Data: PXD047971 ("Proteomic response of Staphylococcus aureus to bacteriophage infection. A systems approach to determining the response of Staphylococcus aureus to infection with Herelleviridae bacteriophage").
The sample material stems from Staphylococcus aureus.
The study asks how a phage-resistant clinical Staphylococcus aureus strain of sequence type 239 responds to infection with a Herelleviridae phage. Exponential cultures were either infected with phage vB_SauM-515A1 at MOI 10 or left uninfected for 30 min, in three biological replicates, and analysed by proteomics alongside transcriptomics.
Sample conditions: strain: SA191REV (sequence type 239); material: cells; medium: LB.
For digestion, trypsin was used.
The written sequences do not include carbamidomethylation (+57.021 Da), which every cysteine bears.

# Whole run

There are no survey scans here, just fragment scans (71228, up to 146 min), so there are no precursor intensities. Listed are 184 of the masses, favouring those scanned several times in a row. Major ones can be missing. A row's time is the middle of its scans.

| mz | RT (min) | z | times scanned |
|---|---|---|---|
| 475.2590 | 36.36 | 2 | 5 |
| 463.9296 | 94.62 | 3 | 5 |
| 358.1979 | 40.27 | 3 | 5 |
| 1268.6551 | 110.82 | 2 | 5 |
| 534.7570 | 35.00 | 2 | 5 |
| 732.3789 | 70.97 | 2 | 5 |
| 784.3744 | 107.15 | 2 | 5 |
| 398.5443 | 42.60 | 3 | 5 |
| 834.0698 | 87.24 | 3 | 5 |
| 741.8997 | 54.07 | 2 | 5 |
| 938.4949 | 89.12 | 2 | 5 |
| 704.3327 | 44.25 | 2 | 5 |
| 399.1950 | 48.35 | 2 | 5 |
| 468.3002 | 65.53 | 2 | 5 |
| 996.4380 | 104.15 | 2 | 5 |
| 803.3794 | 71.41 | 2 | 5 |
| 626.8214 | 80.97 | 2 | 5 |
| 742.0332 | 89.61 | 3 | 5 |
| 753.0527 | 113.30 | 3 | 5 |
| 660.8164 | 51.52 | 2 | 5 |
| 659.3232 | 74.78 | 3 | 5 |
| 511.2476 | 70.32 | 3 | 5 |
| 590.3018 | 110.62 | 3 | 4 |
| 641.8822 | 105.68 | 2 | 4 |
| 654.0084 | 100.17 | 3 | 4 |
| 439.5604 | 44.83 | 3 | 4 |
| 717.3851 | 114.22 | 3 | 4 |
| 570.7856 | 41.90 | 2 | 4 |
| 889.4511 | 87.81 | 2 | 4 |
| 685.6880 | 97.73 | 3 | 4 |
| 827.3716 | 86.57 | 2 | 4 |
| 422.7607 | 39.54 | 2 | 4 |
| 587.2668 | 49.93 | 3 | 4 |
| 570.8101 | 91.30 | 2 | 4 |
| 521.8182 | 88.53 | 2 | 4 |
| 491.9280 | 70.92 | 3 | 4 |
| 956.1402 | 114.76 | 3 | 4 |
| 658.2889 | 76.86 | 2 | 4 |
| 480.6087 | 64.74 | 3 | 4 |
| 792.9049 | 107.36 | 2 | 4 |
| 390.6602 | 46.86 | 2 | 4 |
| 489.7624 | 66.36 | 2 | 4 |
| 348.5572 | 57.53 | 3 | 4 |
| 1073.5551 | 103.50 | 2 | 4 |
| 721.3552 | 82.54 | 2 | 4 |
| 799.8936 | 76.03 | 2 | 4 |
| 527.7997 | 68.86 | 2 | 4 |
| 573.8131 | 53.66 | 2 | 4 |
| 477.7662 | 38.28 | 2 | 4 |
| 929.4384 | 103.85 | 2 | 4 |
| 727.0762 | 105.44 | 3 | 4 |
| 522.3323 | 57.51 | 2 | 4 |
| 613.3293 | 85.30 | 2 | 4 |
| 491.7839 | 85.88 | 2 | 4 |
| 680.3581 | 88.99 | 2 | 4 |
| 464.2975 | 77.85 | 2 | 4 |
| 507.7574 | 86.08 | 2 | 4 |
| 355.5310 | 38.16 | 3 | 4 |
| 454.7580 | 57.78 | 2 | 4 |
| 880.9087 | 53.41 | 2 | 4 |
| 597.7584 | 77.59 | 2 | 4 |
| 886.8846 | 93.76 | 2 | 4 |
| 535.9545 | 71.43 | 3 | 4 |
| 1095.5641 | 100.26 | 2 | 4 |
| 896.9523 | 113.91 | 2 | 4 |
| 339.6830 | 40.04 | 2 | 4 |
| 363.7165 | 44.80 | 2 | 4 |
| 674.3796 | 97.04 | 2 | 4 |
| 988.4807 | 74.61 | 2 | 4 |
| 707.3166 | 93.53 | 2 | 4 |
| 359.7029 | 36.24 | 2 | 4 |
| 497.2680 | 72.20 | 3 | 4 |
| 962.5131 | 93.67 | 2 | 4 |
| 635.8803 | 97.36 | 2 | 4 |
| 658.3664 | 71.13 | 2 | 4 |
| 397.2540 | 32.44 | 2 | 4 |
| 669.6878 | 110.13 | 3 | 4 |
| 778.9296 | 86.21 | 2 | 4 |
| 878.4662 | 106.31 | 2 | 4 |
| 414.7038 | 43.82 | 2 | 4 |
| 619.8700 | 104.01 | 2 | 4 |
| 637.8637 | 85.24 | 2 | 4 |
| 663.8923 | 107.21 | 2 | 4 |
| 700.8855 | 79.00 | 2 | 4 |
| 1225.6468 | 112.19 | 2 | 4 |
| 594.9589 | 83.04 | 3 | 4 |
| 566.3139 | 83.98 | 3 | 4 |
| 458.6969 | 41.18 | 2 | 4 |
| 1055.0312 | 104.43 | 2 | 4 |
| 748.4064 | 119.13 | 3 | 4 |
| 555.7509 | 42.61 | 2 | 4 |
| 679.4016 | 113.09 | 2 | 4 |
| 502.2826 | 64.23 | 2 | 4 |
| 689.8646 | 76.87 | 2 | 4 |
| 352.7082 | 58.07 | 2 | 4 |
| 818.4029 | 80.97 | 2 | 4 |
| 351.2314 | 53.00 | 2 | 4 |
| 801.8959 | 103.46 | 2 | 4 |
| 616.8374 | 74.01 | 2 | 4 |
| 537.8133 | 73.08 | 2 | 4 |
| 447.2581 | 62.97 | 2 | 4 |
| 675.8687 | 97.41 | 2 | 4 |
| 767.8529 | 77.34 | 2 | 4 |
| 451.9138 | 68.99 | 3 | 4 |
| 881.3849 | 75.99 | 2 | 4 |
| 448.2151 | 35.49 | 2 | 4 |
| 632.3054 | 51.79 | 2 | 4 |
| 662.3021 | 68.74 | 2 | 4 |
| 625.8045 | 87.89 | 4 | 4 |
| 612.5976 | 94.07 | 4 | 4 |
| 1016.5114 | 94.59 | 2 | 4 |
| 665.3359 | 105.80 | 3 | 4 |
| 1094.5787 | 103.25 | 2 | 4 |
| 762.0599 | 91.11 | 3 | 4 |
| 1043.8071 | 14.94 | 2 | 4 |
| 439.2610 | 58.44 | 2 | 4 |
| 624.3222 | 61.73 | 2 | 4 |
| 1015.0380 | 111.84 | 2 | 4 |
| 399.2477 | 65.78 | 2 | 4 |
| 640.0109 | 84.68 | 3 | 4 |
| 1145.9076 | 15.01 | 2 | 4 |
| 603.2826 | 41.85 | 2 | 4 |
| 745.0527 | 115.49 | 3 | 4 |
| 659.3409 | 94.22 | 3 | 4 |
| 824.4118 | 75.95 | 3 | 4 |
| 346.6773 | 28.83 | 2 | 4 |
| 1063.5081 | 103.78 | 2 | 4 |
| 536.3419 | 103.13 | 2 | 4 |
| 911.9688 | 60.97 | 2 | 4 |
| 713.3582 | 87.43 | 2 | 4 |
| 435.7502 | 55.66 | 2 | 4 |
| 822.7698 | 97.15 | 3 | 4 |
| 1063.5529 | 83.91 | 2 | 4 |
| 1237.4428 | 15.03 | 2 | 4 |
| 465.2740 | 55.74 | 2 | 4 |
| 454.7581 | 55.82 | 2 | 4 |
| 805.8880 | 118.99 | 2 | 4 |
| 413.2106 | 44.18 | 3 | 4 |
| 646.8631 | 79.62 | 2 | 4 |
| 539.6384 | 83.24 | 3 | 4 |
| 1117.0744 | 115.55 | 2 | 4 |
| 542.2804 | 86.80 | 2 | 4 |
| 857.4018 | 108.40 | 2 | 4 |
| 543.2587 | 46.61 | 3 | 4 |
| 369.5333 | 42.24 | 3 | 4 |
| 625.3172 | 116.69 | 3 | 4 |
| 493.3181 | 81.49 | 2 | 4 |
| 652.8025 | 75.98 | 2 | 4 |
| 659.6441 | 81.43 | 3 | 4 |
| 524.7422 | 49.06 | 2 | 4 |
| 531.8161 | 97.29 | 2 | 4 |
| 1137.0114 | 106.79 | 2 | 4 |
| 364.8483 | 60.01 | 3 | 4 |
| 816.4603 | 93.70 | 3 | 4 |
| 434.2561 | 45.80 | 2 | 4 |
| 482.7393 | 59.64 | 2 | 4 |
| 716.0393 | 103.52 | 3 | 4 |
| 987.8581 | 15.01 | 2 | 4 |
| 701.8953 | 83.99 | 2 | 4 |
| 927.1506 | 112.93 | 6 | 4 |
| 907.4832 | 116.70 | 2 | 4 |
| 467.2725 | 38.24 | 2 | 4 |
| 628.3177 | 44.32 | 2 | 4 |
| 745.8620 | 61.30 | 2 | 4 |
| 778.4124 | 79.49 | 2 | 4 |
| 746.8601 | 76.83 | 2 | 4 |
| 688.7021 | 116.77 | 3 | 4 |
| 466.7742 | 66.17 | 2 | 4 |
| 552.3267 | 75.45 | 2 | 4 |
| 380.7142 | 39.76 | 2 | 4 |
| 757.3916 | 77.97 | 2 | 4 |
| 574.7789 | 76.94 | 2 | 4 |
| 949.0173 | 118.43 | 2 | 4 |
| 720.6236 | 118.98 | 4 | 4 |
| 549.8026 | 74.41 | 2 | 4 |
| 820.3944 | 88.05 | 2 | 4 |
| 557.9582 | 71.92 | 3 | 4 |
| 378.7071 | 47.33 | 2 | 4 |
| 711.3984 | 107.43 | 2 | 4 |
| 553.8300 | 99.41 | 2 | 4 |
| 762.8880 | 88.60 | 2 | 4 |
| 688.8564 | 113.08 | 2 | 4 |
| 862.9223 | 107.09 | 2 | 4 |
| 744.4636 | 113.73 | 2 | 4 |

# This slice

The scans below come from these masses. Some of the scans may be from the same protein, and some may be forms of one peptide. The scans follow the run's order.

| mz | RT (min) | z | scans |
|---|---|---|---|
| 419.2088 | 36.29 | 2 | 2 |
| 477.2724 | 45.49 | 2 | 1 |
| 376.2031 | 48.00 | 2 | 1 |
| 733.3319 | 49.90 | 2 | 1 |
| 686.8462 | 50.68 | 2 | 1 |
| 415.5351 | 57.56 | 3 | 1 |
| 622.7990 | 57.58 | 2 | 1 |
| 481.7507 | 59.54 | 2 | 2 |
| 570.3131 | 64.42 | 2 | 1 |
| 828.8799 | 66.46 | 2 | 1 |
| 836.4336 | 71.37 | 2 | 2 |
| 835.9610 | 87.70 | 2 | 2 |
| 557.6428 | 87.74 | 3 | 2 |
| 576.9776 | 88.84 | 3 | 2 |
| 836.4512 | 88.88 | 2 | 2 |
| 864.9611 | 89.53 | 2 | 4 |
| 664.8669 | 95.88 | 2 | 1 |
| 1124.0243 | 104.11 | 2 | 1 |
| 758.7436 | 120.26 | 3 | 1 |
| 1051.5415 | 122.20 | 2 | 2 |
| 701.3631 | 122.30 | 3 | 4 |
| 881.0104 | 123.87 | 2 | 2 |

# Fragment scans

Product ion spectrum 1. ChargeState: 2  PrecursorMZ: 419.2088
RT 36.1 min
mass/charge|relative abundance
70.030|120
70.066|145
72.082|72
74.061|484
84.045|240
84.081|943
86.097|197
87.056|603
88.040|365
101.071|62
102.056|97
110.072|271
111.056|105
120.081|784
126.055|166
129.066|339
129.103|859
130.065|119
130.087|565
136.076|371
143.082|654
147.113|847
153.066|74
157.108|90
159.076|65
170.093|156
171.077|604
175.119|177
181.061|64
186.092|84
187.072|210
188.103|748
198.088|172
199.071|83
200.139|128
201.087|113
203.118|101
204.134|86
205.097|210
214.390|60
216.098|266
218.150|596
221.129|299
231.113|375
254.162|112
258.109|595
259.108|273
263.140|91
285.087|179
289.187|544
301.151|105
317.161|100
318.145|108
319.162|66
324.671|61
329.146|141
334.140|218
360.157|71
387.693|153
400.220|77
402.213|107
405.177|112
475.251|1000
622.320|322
Ranked matches:
- NTFGEAAK	99%
From: 3-oxoacyl-[acyl-carrier-protein] synthase 2 (fabF, Q99VA6)
Ion assignments: {"147.11": "y1 +K", "218.15": "y2 +A", "289.19": "y3 +A", "475.25": "y5 +GE", "622.32": "y6 +F", "216.10": "b2 +NT", "129.10": "y1-H2O", "130.09": "y1-NH3", "200.14": "y2-H2O", "400.22": "y4-H2O", "198.09": "b2-H2O", "199.07": "b2-NH3", "87.06": "a1", "188.10": "a2", "258.11": "internal GEA", "329.15": "internal GEAA", "334.14": "internal FGE", "405.18": "internal FGEA", "74.06": "imm. T", "84.05": "imm. E-H2O", "84.08": "imm. K-NH3", "102.06": "imm. E", "120.08": "imm. F"}

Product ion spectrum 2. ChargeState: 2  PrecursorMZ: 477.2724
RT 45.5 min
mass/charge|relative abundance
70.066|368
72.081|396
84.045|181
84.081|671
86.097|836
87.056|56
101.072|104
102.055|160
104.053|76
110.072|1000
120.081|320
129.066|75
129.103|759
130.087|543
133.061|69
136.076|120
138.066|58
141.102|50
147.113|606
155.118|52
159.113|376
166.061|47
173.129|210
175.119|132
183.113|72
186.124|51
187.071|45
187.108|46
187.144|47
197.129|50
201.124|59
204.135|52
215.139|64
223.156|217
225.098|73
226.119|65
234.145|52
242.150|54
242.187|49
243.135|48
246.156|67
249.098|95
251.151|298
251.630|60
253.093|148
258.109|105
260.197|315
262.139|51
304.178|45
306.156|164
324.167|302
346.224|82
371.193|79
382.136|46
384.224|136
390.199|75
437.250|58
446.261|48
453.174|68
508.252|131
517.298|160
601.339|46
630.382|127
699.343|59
Ranked matches:
- SVHLAGELK	99%
From: 3-oxoacyl-[acyl-carrier-protein] synthase 2 (fabF, Q99VA6)
Ion assignments: {"147.11": "y1 +K", "260.20": "y2 +L", "446.26": "y4 +GE", "517.30": "y5 +A", "630.38": "y6 +L", "384.22": "y7²⁺ +H", "187.11": "b2 +SV", "324.17": "b3 +H", "437.25": "b4 +L", "129.10": "y1-H2O", "130.09": "y1-NH3", "242.19": "y2-H2O", "306.16": "b3-H2O", "159.11": "a2", "101.07": "internal AG-CO", "129.07": "internal AG", "187.07": "internal GE", "215.14": "internal EL-CO", "223.16": "internal HL-CO", "242.15": "internal LAG", "243.14": "internal EL", "251.15": "internal HL", "258.11": "internal AGE", "371.19": "internal LAGE", "72.08": "imm. V", "84.05": "imm. E-H2O", "84.08": "imm. K-NH3", "86.10": "imm. L/I", "102.06": "imm. E", "110.07": "imm. H"}

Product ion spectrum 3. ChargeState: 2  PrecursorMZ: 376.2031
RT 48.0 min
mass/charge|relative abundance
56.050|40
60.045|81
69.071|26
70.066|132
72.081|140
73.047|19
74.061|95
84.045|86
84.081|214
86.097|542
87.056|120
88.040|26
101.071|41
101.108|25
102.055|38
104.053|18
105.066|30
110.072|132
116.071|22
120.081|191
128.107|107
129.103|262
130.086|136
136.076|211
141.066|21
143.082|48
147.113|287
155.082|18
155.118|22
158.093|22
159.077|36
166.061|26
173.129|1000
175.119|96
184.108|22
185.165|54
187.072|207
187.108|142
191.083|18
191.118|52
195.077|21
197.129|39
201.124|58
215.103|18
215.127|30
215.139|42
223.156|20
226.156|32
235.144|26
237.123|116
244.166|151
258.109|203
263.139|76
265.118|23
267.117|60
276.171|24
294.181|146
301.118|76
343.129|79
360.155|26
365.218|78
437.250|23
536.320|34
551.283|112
Ranked matches:
- SIGEAFK	85%
From: 3-oxoacyl-[acyl-carrier-protein] synthase 2 (fabF, Q99VA6)
Ion assignments: {"147.11": "y1 +K", "294.18": "y2 +F", "365.22": "y3 +A", "551.28": "y5 +GE", "201.12": "b2 +SI", "129.10": "y1-H2O", "130.09": "y1-NH3", "276.17": "y2-H2O", "60.05": "a1", "173.13": "a2", "159.08": "internal GE-CO", "187.07": "internal GE", "258.11": "internal GEA", "84.05": "imm. E-H2O", "84.08": "imm. K-NH3", "86.10": "imm. L/I", "101.11": "imm. K", "102.06": "imm. E", "120.08": "imm. F"}

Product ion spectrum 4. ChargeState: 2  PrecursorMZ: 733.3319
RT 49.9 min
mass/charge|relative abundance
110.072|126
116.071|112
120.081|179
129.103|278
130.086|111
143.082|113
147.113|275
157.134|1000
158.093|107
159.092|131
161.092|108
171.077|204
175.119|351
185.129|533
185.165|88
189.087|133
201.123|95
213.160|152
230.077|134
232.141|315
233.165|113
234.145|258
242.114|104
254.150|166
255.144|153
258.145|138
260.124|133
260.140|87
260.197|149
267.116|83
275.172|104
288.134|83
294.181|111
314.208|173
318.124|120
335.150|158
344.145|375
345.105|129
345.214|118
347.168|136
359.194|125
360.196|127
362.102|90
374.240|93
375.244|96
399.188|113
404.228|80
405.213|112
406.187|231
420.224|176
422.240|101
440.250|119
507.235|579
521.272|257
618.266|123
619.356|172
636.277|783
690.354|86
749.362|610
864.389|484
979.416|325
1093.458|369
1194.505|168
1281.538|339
Ranked matches:
- ALSTNDDIETACR	99%
From: 3-oxoacyl-[acyl-carrier-protein] synthase 2 (fabF, Q99VA6)
Ion assignments: {"175.12": "y1 +R", "335.15": "y2 +C", "406.19": "y3 +A", "507.24": "y4 +T", "636.28": "y5 +E", "749.36": "y6 +I", "864.39": "y7 +D", "979.42": "y8 +D", "1093.46": "y9 +N", "1194.51": "y10 +T", "1281.54": "y11 +S", "185.13": "b2 +AL", "158.09": "y1-NH3", "318.12": "y2-NH3", "618.27": "y5-H2O", "254.15": "b3-H2O", "157.13": "a2", "161.09": "internal ST-CO", "171.08": "internal ST-H2O", "189.09": "internal ST", "201.12": "internal LS", "230.08": "internal ND", "344.15": "internal DDI", "345.11": "internal NDD"}

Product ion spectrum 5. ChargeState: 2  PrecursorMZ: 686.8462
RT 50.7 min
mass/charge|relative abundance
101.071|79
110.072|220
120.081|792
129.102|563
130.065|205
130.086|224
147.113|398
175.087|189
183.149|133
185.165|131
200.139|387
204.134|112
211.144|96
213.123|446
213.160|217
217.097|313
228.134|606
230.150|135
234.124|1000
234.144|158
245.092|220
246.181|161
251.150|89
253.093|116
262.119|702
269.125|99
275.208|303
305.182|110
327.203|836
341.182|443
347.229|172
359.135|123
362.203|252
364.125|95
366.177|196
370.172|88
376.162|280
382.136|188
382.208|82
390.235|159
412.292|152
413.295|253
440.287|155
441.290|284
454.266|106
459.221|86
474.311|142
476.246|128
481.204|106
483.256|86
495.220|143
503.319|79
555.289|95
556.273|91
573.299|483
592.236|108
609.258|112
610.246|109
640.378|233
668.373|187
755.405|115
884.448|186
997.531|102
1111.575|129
Ranked matches:
- NFNIEDHIDKK	99%
From: 3-oxoacyl-[acyl-carrier-protein] synthase 2 (fabF, Q99VA6)
Ion assignments: {"147.11": "y1 +K", "275.21": "y2 +K", "390.24": "y3 +D", "503.32": "y4 +I", "640.38": "y5 +H", "755.41": "y6 +D", "884.45": "y7 +E", "997.53": "y8 +I", "1111.58": "y9 +N", "262.12": "b2 +NF", "376.16": "b3 +N", "129.10": "y1-H2O", "130.09": "y1-NH3", "245.09": "b2-NH3", "359.14": "b3-NH3", "234.12": "a2", "364.13": "internal EDH-H2O", "366.18": "internal DHI", "382.14": "internal EDH", "481.20": "internal DHID", "495.22": "internal IEDH", "110.07": "imm. H", "120.08": "imm. F"}

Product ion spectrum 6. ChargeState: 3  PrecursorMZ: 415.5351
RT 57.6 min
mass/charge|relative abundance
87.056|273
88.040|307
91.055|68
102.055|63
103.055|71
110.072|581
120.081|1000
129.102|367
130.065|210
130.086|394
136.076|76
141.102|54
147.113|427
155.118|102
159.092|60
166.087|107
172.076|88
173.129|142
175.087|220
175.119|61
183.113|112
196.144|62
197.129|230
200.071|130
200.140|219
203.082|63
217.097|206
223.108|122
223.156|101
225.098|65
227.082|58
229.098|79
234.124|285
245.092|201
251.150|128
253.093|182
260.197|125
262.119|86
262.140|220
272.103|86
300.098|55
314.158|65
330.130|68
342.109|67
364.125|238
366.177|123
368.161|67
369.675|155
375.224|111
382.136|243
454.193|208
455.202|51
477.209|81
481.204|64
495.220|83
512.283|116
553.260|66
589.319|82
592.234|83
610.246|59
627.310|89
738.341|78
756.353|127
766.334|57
Relative to scan 5, the neutral mass is about 128.09 Da lighter. Recurring here: that scan's b2 and y1. Shifted by that mass: that scan's y3 to 262.14 (y2 here), y4 to 375.22 (y3 here), y5 to 512.28 (y4 here), y6 to 627.31 (y5 here), y7 to 756.35 (y6 here).
Ranked matches:
- NFNIEDHIDK	99%
From: 3-oxoacyl-[acyl-carrier-protein] synthase 2 (fabF, Q99VA6)
Ion assignments: {"147.11": "y1 +K", "262.14": "y2 +D", "375.22": "y3 +I", "512.28": "y4 +H", "627.31": "y5 +D", "314.16": "y5²⁺", "756.35": "y6 +E", "262.12": "b2 +NF", "129.10": "y1-H2O", "130.09": "y1-NH3", "738.34": "y6-H2O", "369.68": "y6-H2O²⁺", "245.09": "b2-NH3", "87.06": "a1", "234.12": "a2", "223.16": "internal HI-CO", "225.10": "internal DH-CO", "251.15": "internal HI", "253.09": "internal DH", "364.13": "internal EDH-H2O", "366.18": "internal DHI", "382.14": "internal EDH", "481.20": "internal DHID", "495.22": "internal IEDH", "88.04": "imm. D", "102.06": "imm. E", "110.07": "imm. H", "120.08": "imm. F"}

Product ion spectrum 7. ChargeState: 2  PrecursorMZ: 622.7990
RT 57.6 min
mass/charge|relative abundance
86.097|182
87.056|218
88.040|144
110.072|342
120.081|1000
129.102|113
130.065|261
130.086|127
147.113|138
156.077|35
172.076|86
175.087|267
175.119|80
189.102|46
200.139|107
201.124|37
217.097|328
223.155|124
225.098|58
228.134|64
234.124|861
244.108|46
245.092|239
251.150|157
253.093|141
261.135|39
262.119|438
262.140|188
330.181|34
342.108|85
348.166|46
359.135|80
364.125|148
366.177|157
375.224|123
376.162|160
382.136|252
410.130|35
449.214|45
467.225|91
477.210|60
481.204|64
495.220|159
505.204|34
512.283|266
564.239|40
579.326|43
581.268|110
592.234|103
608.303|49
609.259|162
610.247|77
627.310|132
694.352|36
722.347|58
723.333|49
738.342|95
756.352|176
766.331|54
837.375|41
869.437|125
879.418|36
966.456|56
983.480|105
The same neutral mass as scan 6, at another charge and at about the same time. Recurring here: that scan's b2, y1, y2, y3, y4, y5 and y6.
Ranked matches:
- NFNIEDHIDK	99%
From: 3-oxoacyl-[acyl-carrier-protein] synthase 2 (fabF, Q99VA6)
Ion assignments: {"147.11": "y1 +K", "262.14": "y2 +D", "375.22": "y3 +I", "512.28": "y4 +H", "627.31": "y5 +D", "756.35": "y6 +E", "869.44": "y7 +I", "983.48": "y8 +N", "262.12": "b2 +NF", "376.16": "b3 +N", "129.10": "y1-H2O", "130.09": "y1-NH3", "738.34": "y6-H2O", "966.46": "y8-NH3", "244.11": "b2-H2O", "245.09": "b2-NH3", "359.14": "b3-NH3", "87.06": "a1", "234.12": "a2", "348.17": "a3", "200.14": "internal NI-CO", "223.16": "internal HI-CO", "225.10": "internal DH-CO", "228.13": "internal NI", "251.15": "internal HI", "253.09": "internal DH", "364.13": "internal EDH-H2O", "366.18": "internal DHI", "382.14": "internal EDH", "481.20": "internal DHID", "495.22": "internal IEDH", "86.10": "imm. L/I", "88.04": "imm. D", "110.07": "imm. H", "120.08": "imm. F"}

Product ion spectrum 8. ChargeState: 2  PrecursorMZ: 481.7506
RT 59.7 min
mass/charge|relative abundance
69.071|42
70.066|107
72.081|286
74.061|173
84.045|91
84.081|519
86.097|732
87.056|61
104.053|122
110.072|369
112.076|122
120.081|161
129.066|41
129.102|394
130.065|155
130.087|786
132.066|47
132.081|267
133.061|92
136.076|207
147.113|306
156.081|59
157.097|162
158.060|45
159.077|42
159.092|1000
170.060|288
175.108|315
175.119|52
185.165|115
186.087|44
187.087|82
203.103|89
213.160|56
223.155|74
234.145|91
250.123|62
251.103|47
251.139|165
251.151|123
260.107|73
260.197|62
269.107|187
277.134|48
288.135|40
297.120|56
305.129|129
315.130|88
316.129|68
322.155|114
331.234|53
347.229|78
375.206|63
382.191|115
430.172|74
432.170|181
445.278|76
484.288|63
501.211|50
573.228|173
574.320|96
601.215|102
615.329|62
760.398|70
Ranked matches:
- TTWENALK	99%
From: 3-oxoacyl-[acyl-carrier-protein] synthase 2 (fabF, Q99VA6)
Ion assignments: {"147.11": "y1 +K", "260.20": "y2 +L", "331.23": "y3 +A", "445.28": "y4 +N", "574.32": "y5 +E", "760.40": "y6 +W", "203.10": "b2 +TT", "129.10": "y1-H2O", "130.09": "y1-NH3", "74.06": "a1", "175.11": "a2", "297.12": "internal ENA-H2O", "315.13": "internal ENA", "430.17": "internal WEN", "501.21": "internal WENA", "84.05": "imm. E-H2O", "84.08": "imm. K-NH3", "86.10": "imm. L/I", "87.06": "imm. N", "159.09": "imm. W"}

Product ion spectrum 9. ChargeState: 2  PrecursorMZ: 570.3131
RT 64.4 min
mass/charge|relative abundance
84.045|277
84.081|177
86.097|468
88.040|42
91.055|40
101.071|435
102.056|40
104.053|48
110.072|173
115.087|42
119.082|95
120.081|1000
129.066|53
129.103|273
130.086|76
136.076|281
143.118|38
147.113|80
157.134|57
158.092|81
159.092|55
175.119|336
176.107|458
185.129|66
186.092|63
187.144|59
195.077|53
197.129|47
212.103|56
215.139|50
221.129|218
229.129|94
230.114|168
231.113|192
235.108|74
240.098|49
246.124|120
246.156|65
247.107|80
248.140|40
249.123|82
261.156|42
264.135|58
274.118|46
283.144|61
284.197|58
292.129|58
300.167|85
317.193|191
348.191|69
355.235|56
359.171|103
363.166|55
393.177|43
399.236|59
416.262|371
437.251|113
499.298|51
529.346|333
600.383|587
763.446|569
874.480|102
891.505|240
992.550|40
Ranked matches:
- FTQYAIVAAR	99%
From: 3-oxoacyl-[acyl-carrier-protein] synthase 2 (fabF, Q99VA6)
Ion assignments: {"175.12": "y1 +R", "246.16": "y2 +A", "317.19": "y3 +A", "416.26": "y4 +V", "529.35": "y5 +I", "600.38": "y6 +A", "763.45": "y7 +Y", "891.51": "y8 +Q", "992.55": "y9 +T", "249.12": "b2 +FT", "158.09": "y1-NH3", "229.13": "y2-NH3", "300.17": "y3-NH3", "399.24": "y4-NH3", "874.48": "y8-NH3", "231.11": "b2-H2O", "359.17": "b3-H2O", "221.13": "a2", "157.13": "internal AI-CO", "185.13": "internal AI", "212.10": "internal TQ-H2O", "230.11": "internal TQ", "235.11": "internal YA", "264.14": "internal QY-CO", "284.20": "internal AIV", "292.13": "internal QY", "348.19": "internal YAI", "355.24": "internal AIVA", "363.17": "internal QYA", "393.18": "internal TQY", "84.05": "imm. Q-NH3", "86.10": "imm. L/I", "101.07": "imm. Q", "120.08": "imm. F", "136.08": "imm. Y"}

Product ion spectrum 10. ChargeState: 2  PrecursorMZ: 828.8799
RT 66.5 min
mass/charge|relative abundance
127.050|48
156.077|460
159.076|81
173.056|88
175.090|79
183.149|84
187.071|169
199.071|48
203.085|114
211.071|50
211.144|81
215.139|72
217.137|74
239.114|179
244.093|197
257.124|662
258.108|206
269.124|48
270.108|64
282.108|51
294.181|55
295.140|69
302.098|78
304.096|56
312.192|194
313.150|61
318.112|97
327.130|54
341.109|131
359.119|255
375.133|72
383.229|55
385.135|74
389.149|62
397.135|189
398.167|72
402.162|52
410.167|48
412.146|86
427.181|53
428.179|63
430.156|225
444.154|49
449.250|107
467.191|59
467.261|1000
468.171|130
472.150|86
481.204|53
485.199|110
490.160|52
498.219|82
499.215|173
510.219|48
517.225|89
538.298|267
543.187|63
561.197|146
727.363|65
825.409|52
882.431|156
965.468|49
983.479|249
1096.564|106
Ranked matches:
- GDADAMITGGTEAPITH	99%
From: 3-oxoacyl-[acyl-carrier-protein] synthase 2 (fabF, Q99VA6)
Ion assignments: {"156.08": "y1 +H", "257.12": "y2 +T", "467.26": "y4 +PI", "538.30": "y5 +A", "825.41": "y8 +GTE", "882.43": "y9 +G", "983.48": "y10 +T", "1096.56": "y11 +I", "173.06": "b2 +GD", "244.09": "b3 +A", "359.12": "b4 +D", "430.16": "b5 +A", "561.20": "b6 +M", "239.11": "y2-H2O", "449.25": "y4-H2O", "965.47": "y10-H2O", "341.11": "b4-H2O", "412.15": "b5-H2O", "543.19": "b6-H2O", "402.16": "a5", "159.08": "internal TG", "175.09": "internal AM-CO", "183.15": "internal PI-CO", "187.07": "internal DA", "203.09": "internal AM", "211.14": "internal PI", "215.14": "internal IT", "258.11": "internal ADA", "294.18": "internal PIT-H2O", "302.10": "internal DAD", "312.19": "internal PIT", "318.11": "internal DAM", "383.23": "internal APIT", "389.15": "internal ADAM"}

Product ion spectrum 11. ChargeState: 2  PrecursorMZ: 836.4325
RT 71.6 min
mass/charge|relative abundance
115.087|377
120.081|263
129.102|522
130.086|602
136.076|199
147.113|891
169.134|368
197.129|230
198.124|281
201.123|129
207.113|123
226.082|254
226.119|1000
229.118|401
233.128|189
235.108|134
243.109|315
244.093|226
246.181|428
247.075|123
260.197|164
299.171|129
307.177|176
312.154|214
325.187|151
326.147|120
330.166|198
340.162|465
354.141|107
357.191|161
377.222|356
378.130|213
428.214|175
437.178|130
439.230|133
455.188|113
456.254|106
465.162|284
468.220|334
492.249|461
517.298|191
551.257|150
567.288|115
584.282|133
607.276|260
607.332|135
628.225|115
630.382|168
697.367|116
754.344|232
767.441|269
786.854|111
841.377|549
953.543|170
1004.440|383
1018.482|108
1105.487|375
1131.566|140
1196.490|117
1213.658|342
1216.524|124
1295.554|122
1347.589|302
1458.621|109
Relative to scan 2, this peptide measures about 718.32 Da heavier. Recurring here: that scan's y1, y2, y5 and y6.
Ranked matches:
- IDTEPYSVHLAGELK	99%
From: 3-oxoacyl-[acyl-carrier-protein] synthase 2 (fabF, Q99VA6)
Ion assignments: {"147.11": "y1 +K", "260.20": "y2 +L", "517.30": "y5 +AGE", "630.38": "y6 +L", "767.44": "y7 +H", "953.54": "y9 +SV", "1213.66": "y11 +PY", "607.33": "y11²⁺", "229.12": "b2 +ID", "330.17": "b3 +T", "129.10": "y1-H2O", "130.09": "y1-NH3", "312.15": "b3-H2O", "201.12": "a2", "584.28": "internal PYSVH", "697.37": "internal PYSVHL", "136.08": "imm. Y"}
Probably co-isolated: VPQNQTYSFDDMVK [z=2] - b2 197.13, y2 246.18, b3 325.19, y3 377.22, b4 439.23, y4 492.25, b5 567.29, y5 607.28, y6 754.34, y7 841.38, y8 1004.44, y9 1105.49, b11 1295.55, y11 1347.59

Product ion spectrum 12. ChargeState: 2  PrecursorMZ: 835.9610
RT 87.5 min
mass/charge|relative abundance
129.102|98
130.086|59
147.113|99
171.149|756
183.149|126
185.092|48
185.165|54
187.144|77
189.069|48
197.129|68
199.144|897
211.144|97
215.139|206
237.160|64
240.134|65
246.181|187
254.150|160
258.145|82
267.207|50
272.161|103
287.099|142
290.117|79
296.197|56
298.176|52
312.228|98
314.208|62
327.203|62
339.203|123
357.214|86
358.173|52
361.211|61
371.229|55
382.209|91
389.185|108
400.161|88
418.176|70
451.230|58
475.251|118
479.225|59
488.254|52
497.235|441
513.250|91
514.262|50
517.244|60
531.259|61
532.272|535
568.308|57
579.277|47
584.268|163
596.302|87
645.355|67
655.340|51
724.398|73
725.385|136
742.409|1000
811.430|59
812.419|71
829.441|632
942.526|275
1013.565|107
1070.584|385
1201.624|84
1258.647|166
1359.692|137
Ranked matches:
- VVITGMGALSPIGNDVK	99%
From: 3-oxoacyl-[acyl-carrier-protein] synthase 2 (fabF, Q99VA6)
Ion assignments: {"147.11": "y1 +K", "246.18": "y2 +V", "361.21": "y3 +D", "475.25": "y4 +N", "532.27": "y5 +G", "645.36": "y6 +I", "742.41": "y7 +P", "829.44": "y8 +S", "942.53": "y9 +L", "1013.57": "y10 +A", "1070.58": "y11 +G", "1201.62": "y12 +M", "1258.65": "y13 +G", "1359.69": "y14 +T", "199.14": "b2 +VV", "312.23": "b3 +I", "129.10": "y1-H2O", "130.09": "y1-NH3", "514.26": "y5-H2O", "724.40": "y7-H2O", "725.39": "y7-NH3", "811.43": "y8-H2O", "812.42": "y8-NH3", "171.15": "a2", "183.15": "internal PI-CO", "185.09": "internal SP", "187.14": "internal IT-CO", "189.07": "internal GM", "197.13": "internal IT-H2O", "211.14": "internal PI", "215.14": "internal IT", "254.15": "internal ITG-H2O", "272.16": "internal ITG", "287.10": "internal GND", "290.12": "internal TGM", "296.20": "internal VIT-H2O", "298.18": "internal LSP", "314.21": "internal VIT", "371.23": "internal VITG", "382.21": "internal PIGN", "497.24": "internal PIGND", "596.30": "internal PIGNDV"}

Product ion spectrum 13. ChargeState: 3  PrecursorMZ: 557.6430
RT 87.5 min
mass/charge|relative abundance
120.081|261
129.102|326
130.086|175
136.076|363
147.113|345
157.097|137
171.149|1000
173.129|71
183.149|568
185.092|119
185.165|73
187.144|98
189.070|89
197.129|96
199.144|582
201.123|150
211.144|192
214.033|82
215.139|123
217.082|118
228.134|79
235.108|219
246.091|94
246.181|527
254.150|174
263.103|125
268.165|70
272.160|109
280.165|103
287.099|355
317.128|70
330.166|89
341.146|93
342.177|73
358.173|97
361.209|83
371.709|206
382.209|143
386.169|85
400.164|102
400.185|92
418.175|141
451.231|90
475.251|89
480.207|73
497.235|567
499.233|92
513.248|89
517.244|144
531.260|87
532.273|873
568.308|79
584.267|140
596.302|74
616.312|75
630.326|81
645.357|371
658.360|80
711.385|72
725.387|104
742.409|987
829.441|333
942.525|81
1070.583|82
Same neutral mass as scan 12, at another charge and at about the same time. Recurring here: that scan's y3, y4, y5, y6, y7, y8, y9 and y11.
Ranked matches:
- VVITGMGALSPIGNDVK	99%
From: 3-oxoacyl-[acyl-carrier-protein] synthase 2 (fabF, Q99VA6)
Ion assignments: {"147.11": "y1 +K", "246.18": "y2 +V", "361.21": "y3 +D", "475.25": "y4 +N", "532.27": "y5 +G", "645.36": "y6 +I", "742.41": "y7 +P", "371.71": "y7²⁺", "829.44": "y8 +S", "942.53": "y9 +L", "1070.58": "y11 +GA", "199.14": "b2 +VV", "658.36": "b7", "129.10": "y1-H2O", "130.09": "y1-NH3", "725.39": "y7-NH3", "711.39": "b8-H2O", "171.15": "a2", "157.10": "internal SP-CO", "173.13": "internal LS-CO", "183.15": "internal PI-CO", "185.09": "internal SP", "187.14": "internal IT-CO", "189.07": "internal GM", "197.13": "internal IT-H2O", "201.12": "internal LS", "211.14": "internal PI", "215.14": "internal IT", "246.09": "internal GMG", "254.15": "internal ITG-H2O", "268.17": "internal PIG", "272.16": "internal ITG", "287.10": "internal GND", "317.13": "internal GMGA", "382.21": "internal PIGN", "386.17": "internal GNDV", "400.19": "internal IGND", "497.24": "internal PIGND", "596.30": "internal PIGNDV"}

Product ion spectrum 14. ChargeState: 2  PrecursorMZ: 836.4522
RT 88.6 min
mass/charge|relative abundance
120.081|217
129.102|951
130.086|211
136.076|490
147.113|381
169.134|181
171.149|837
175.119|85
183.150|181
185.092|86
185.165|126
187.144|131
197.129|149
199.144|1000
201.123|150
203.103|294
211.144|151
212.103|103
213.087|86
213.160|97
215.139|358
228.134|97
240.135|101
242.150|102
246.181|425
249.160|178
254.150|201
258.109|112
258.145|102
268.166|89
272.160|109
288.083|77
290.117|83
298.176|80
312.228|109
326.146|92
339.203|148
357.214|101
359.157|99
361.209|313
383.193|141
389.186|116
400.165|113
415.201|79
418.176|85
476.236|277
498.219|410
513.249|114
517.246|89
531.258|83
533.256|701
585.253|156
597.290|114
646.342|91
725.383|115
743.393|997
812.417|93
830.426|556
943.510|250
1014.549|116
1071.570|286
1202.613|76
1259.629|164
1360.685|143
Against scan 12, the neutral mass is about 0.98 Da heavier. The peaks in common include scan 12's b2, b3, y1, y2 and y3. Moved by the same mass: that scan's y4 to 476.24, y5 to 533.26, y6 to 646.34, y7 to 743.39, y8 to 830.43.
Ranked matches:
- VVITGMGALSPIGN[Deamidated]DVK	99%
From: 3-oxoacyl-[acyl-carrier-protein] synthase 2 (fabF, Q99VA6)
Ion assignments: {"147.11": "y1 +K", "246.18": "y2 +V", "361.21": "y3 +D", "476.24": "y4 +N[Deamidated]", "533.26": "y5 +G", "646.34": "y6 +I", "743.39": "y7 +P", "830.43": "y8 +S", "943.51": "y9 +L", "1014.55": "y10 +A", "1071.57": "y11 +G", "1202.61": "y12 +M", "1259.63": "y13 +G", "1360.69": "y14 +T", "199.14": "b2 +VV", "312.23": "b3 +I", "129.10": "y1-H2O", "130.09": "y1-NH3", "725.38": "y7-H2O", "812.42": "y8-H2O", "171.15": "a2", "183.15": "internal PI-CO", "185.09": "internal SP", "185.17": "internal VI-CO", "187.14": "internal IT-CO", "197.13": "internal IT-H2O", "201.12": "internal LS", "211.14": "internal PI", "213.16": "internal VI", "215.14": "internal IT", "242.15": "internal GAL", "254.15": "internal ITG-H2O", "268.17": "internal PIG", "272.16": "internal ITG", "288.08": "internal GN[Deamidated]D", "290.12": "internal TGM", "298.18": "internal LSP", "383.19": "internal PIGN[Deamidated]", "498.22": "internal PIGN[Deamidated]D", "597.29": "internal PIGN[Deamidated]DV"}

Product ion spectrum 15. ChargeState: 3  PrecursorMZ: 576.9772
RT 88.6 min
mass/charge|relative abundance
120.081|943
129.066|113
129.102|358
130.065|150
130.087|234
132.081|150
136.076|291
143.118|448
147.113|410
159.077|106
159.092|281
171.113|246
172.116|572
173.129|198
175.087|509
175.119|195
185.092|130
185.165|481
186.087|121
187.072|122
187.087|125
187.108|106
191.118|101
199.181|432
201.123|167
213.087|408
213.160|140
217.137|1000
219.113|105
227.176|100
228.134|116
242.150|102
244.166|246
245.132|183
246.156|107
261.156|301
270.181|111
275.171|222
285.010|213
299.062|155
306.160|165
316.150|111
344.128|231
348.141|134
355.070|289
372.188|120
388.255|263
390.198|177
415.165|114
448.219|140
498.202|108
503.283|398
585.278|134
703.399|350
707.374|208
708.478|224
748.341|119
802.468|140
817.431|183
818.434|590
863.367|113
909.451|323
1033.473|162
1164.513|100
Ranked matches:
- LIPDMATGQVSIDLGAK	90%
From: 3-oxoacyl-[acyl-carrier-protein] synthase 2 (fabF, Q99VA6)
Ion assignments: {"147.11": "y1 +K", "275.17": "y3 +GA", "388.26": "y4 +L", "503.28": "y5 +D", "703.40": "y7 +SI", "802.47": "y8 +V", "227.18": "b2 +LI", "129.10": "y1-H2O", "130.09": "y1-NH3", "201.12": "y2-NH3", "909.45": "b9-H2O", "199.18": "a2"}

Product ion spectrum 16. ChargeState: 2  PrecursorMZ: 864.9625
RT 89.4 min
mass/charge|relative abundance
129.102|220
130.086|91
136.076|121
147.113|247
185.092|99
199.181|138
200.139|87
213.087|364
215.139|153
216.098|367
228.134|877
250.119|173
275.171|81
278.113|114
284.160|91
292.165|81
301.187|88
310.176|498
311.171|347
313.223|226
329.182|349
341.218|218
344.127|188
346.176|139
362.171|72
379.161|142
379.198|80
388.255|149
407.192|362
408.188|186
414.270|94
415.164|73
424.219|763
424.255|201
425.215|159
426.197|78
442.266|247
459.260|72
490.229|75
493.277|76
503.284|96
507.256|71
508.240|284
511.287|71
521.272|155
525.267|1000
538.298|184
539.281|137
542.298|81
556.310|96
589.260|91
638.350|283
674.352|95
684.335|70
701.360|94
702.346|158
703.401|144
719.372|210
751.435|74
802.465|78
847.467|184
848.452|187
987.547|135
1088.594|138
The same neutral mass as scan 15, in a different charge state. Shared peaks include that scan's y1, y3, y4, y5, y7 and y8.
Ranked matches:
- LIPDMATGQVSIDLGAK	90%
From: 3-oxoacyl-[acyl-carrier-protein] synthase 2 (fabF, Q99VA6)
Ion assignments: {"147.11": "y1 +K", "275.17": "y3 +GA", "388.26": "y4 +L", "503.28": "y5 +D", "703.40": "y7 +SI", "802.47": "y8 +V", "987.55": "y10 +GQ", "1088.59": "y11 +T", "129.10": "y1-H2O", "130.09": "y1-NH3", "200.14": "y2-H2O", "199.18": "a2"}

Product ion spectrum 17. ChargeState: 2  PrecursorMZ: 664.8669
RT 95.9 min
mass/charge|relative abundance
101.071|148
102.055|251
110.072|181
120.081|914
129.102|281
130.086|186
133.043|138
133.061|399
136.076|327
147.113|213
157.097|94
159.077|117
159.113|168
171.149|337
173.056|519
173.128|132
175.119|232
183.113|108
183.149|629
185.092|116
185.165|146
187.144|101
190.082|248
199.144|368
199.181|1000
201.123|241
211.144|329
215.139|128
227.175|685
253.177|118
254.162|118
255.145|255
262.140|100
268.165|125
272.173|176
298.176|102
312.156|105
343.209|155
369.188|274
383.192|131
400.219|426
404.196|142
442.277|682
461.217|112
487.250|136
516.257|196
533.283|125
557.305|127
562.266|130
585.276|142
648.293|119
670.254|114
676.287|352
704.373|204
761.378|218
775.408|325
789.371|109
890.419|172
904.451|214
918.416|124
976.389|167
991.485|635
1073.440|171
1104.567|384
Compared with scan 13, the neutral mass is about 342.19 Da lighter. The peaks in common include scan 13's b2. Moved by the same mass: that scan's y4 to 133.06 (y1 here), y5 to 190.08 (y2 here), y7 to 400.22 (y4 here), y8 to 487.25 (y5 here).
Ranked matches:
- VVITGMGALSPIGN	80%
From: 3-oxoacyl-[acyl-carrier-protein] synthase 2 (fabF, Q99VA6), if the peptide is right
Ion assignments: {"133.06": "y1 +N", "190.08": "y2 +G", "400.22": "y4 +PI", "487.25": "y5 +S", "199.14": "b2 +VV", "173.06": "y2-NH3", "383.19": "y4-NH3", "171.15": "a2"}

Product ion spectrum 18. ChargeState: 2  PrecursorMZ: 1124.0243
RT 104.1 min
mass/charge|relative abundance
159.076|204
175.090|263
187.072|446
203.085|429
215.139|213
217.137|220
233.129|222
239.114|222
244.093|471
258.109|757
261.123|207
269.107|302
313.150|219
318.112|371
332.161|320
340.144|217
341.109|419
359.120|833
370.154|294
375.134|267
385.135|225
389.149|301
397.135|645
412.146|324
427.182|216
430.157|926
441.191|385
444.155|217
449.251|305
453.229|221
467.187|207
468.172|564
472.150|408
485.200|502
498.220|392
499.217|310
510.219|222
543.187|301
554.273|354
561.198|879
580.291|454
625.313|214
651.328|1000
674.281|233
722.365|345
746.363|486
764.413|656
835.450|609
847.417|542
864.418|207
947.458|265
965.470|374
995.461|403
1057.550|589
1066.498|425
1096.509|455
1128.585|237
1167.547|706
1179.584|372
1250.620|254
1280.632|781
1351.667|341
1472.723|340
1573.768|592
Against scan 10, the neutral mass is about 590.29 Da heavier. Recurring here: scan 10's b3, b4, b5 and b6. Shifted by that mass: scan 10's y1 to 746.36 (y7 here), y2 to 847.42 (y8 here), y4 to 1057.55 (y10 here), y5 to 1128.59 (y11 here), y9 to 1472.72 (y15 here).
Ranked matches:
- GDADAMITGGTEAPITHMAIAGF	90%
From: 3-oxoacyl-[acyl-carrier-protein] synthase 2 (fabF, Q99VA6)
Ion assignments: {"746.36": "y7", "847.42": "y8 +T", "1057.55": "y10 +PI", "1128.59": "y11 +A", "1472.72": "y15", "1573.77": "y16 +T", "244.09": "b3 +GDA", "359.12": "b4 +D", "430.16": "b5 +A", "561.20": "b6 +M", "674.28": "b7 +I", "341.11": "b4-H2O", "412.15": "b5-H2O", "543.19": "b6-H2O", "258.11": "internal ADA", "318.11": "internal DAM", "340.14": "internal HMA", "370.15": "internal THM", "389.15": "internal ADAM", "441.19": "internal THMA", "449.25": "internal PITH", "453.23": "internal HMAI", "580.29": "internal PITHM", "651.33": "internal PITHMA"}

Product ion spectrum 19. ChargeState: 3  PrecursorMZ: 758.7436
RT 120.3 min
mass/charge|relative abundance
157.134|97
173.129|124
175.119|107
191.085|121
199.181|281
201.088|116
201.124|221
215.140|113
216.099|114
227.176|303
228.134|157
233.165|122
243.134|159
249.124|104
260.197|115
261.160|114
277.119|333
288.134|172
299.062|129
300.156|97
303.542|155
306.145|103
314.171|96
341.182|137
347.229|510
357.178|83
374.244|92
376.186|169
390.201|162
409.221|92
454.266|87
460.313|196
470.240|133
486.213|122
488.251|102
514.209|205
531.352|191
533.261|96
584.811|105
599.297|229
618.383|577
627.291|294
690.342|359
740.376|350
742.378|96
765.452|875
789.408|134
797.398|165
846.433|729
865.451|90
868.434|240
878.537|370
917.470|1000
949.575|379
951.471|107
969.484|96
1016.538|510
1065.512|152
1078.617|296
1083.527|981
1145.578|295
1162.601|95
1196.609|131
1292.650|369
Ranked matches:
- SMTGHLLGATGGIEAIFSALSIK	99%
From: 3-oxoacyl-[acyl-carrier-protein] synthase 2 (fabF, Q99VA6)
Ion assignments: {"260.20": "y2 +IK", "347.23": "y3 +S", "460.31": "y4 +L", "531.35": "y5 +A", "618.38": "y6 +S", "765.45": "y7 +F", "878.54": "y8 +I", "949.58": "y9 +A", "1078.62": "y10 +E", "514.21": "b5", "627.29": "b6 +L", "740.38": "b7 +L", "797.40": "b8 +G", "868.43": "b9 +A", "969.48": "b10 +T", "1083.53": "b12 +GG", "1196.61": "b13 +I", "390.20": "b8-H2O²⁺", "951.47": "b10-H2O", "1065.51": "b12-H2O", "533.26": "b12-H2O²⁺", "191.09": "a2", "486.21": "a5", "599.30": "a6", "173.13": "internal LS-CO", "199.18": "internal LL-CO", "201.09": "internal EA", "201.12": "internal LS", "215.14": "internal IE-CO", "216.10": "internal TGG", "227.18": "internal LL", "228.13": "internal GGI", "233.17": "internal IF-CO", "243.13": "internal IE", "261.16": "internal IF", "288.13": "internal FSA-H2O", "300.16": "internal GIE", "306.15": "internal FSA", "314.17": "internal IEA", "357.18": "internal GGIE", "409.22": "internal TGHL"}

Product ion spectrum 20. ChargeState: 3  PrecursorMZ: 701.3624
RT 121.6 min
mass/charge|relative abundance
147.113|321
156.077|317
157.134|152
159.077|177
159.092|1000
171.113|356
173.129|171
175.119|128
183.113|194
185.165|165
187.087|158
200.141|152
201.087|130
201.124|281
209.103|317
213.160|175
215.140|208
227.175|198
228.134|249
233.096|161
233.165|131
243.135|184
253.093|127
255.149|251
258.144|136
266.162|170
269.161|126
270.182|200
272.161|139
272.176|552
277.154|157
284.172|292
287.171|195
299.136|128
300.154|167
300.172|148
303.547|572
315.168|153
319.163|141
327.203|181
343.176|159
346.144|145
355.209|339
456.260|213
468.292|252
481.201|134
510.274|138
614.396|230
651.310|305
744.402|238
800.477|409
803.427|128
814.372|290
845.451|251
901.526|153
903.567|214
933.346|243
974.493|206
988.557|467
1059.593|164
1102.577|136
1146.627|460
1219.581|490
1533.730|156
Ranked matches:
- IGVWIGSGIGGMETFEIAHK	99%
From: 3-oxoacyl-[acyl-carrier-protein] synthase 2 (fabF, Q99VA6)
Ion assignments: {"147.11": "y1 +K", "284.17": "y2 +H", "355.21": "y3 +A", "468.29": "y4 +I", "744.40": "y6 +FE", "845.45": "y7 +T", "974.49": "y8 +E", "1219.58": "y11 +GGM", "1533.73": "y15", "171.11": "b2 +IG", "270.18": "b3 +V", "456.26": "b4 +W", "266.16": "y2-H2O", "228.13": "internal GIG", "258.14": "internal IGS", "315.17": "internal IGSG", "343.18": "internal GVW", "159.09": "imm. W"}

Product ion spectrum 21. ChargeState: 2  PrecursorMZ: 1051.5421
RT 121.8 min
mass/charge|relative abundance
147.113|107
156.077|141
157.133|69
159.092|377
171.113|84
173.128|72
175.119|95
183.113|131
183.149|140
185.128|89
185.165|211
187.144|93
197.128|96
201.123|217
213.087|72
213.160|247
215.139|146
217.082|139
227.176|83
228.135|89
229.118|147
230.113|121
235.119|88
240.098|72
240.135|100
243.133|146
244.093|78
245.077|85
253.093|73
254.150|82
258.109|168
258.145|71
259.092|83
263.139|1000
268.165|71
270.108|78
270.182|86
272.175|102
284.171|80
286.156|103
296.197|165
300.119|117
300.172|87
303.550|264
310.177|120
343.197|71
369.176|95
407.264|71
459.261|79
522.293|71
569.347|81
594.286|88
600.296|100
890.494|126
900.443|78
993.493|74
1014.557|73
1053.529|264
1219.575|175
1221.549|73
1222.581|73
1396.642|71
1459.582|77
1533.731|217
Same neutral mass as scan 20, at another charge and at about the same time. Shared peaks include scan 20's b2, b3, y1, y2, y11 and y15.
Ranked matches:
- IGVWIGSGIGGMETFEIAHK	90%
From: 3-oxoacyl-[acyl-carrier-protein] synthase 2 (fabF, Q99VA6)
Ion assignments: {"147.11": "y1 +K", "284.17": "y2 +H", "1219.58": "y11", "1533.73": "y15", "171.11": "b2 +IG", "270.18": "b3 +V", "569.35": "b5 +WI", "159.09": "imm. W"}

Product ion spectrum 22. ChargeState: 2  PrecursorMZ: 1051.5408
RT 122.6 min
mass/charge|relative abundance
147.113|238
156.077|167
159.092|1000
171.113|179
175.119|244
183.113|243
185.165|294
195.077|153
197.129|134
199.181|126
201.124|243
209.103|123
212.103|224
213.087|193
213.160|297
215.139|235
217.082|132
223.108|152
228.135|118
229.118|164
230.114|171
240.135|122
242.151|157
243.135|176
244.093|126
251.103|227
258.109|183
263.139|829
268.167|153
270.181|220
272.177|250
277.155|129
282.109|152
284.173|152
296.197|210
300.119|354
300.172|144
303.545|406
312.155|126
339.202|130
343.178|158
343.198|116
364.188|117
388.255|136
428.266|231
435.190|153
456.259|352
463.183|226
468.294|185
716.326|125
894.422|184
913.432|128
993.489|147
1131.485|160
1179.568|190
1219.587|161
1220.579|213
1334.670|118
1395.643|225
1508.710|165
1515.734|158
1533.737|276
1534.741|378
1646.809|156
Same neutral mass as scan 20, at another charge. Recurring here: scan 20's b2, b3, b4, y1, y2, y4, y11 and y15.
Ranked matches:
- IGVWIGSGIGGMETFEIAHK	90%
From: 3-oxoacyl-[acyl-carrier-protein] synthase 2 (fabF, Q99VA6)
Ion assignments: {"147.11": "y1 +K", "284.17": "y2 +H", "468.29": "y4 +IA", "1219.59": "y11", "1533.74": "y15", "1646.81": "y16 +I", "171.11": "b2 +IG", "270.18": "b3 +V", "456.26": "b4 +W", "1515.73": "y15-H2O", "428.27": "a4", "228.14": "internal GIG", "343.18": "internal GVW", "159.09": "imm. W", "1534.74": "y15 isotope"}

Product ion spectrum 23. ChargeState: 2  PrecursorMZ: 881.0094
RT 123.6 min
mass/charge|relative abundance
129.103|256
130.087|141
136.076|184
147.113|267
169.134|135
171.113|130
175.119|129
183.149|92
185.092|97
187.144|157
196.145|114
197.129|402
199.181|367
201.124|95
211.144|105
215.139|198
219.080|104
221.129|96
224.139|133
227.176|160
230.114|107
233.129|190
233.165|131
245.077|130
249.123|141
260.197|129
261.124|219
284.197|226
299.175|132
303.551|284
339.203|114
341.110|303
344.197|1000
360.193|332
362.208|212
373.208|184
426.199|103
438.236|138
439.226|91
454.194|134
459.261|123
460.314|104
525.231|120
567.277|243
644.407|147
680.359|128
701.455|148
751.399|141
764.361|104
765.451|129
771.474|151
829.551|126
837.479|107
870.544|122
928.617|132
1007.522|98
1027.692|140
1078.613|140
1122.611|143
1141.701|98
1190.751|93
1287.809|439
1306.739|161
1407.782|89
Against scan 19, this peptide measures about 513.20 Da lighter. Recurring here: that scan's y2, y4, y7 and y10. Moved by the same mass: that scan's b7 to 227.18 (b2 here), b8 to 284.20 (b3 here).
Ranked matches:
- LLGATGGIEAIFSALSIK	90%
From: 3-oxoacyl-[acyl-carrier-protein] synthase 2 (fabF, Q99VA6)
Ion assignments: {"147.11": "y1 +K", "260.20": "y2 +I", "460.31": "y4 +LS", "765.45": "y7 +FSA", "1078.61": "y10 +EAI", "227.18": "b2 +LL", "284.20": "b3 +G", "129.10": "y1-H2O", "130.09": "y1-NH3", "199.18": "a2"}

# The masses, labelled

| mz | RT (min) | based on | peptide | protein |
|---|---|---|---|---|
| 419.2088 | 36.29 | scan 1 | NTFGEAAK | fabF |
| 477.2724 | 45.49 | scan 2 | SVHLAGELK | fabF |
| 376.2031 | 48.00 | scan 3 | SIGEAFK | fabF |
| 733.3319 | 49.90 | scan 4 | ALSTNDDIETACR | fabF |
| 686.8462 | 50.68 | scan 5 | NFNIEDHIDKK | fabF |
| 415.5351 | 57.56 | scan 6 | NFNIEDHIDK | fabF |
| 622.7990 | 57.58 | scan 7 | NFNIEDHIDK | fabF |
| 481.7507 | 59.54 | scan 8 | TTWENALK | fabF |
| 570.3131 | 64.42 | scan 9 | FTQYAIVAAR | fabF |
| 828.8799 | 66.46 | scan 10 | GDADAMITGGTEAPITH | fabF |
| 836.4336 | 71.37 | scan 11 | IDTEPYSVHLAGELK | fabF |
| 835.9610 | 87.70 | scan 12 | VVITGMGALSPIGNDVK | fabF |
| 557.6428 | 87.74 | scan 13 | VVITGMGALSPIGNDVK | fabF |
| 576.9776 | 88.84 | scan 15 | LIPDMATGQVSIDLGAK | fabF |
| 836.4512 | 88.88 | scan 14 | VVITGMGALSPIGN[Deamidated]DVK | fabF |
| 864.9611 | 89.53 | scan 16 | LIPDMATGQVSIDLGAK | fabF |
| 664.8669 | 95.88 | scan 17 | VVITGMGALSPIGN (uncertain) | fabF, if the peptide is right |
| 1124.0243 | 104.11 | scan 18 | GDADAMITGGTEAPITHMAIAGF | fabF |
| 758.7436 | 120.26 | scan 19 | SMTGHLLGATGGIEAIFSALSIK | fabF |
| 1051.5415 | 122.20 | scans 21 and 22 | IGVWIGSGIGGMETFEIAHK | fabF |
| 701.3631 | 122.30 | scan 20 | IGVWIGSGIGGMETFEIAHK | fabF |
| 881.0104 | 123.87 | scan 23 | LLGATGGIEAIFSALSIK | fabF |

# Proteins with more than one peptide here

- Scans 1, 2, 3, 4, 5, 6, 7, 8, 9, 10, 11, 12, 13, 14, 15, 16, 18, 19, 20, 21, 22 and 23: 16 peptides of 3-oxoacyl-[acyl-carrier-protein] synthase 2 (fabF, Q99VA6). These scans cover residues 7-31, 42-67, 75-84, 102-121, 139-155, 171-177, 182-204, 209-221, 321-328 and 337-359 of its 414 residues. Scan 17 may belong here too.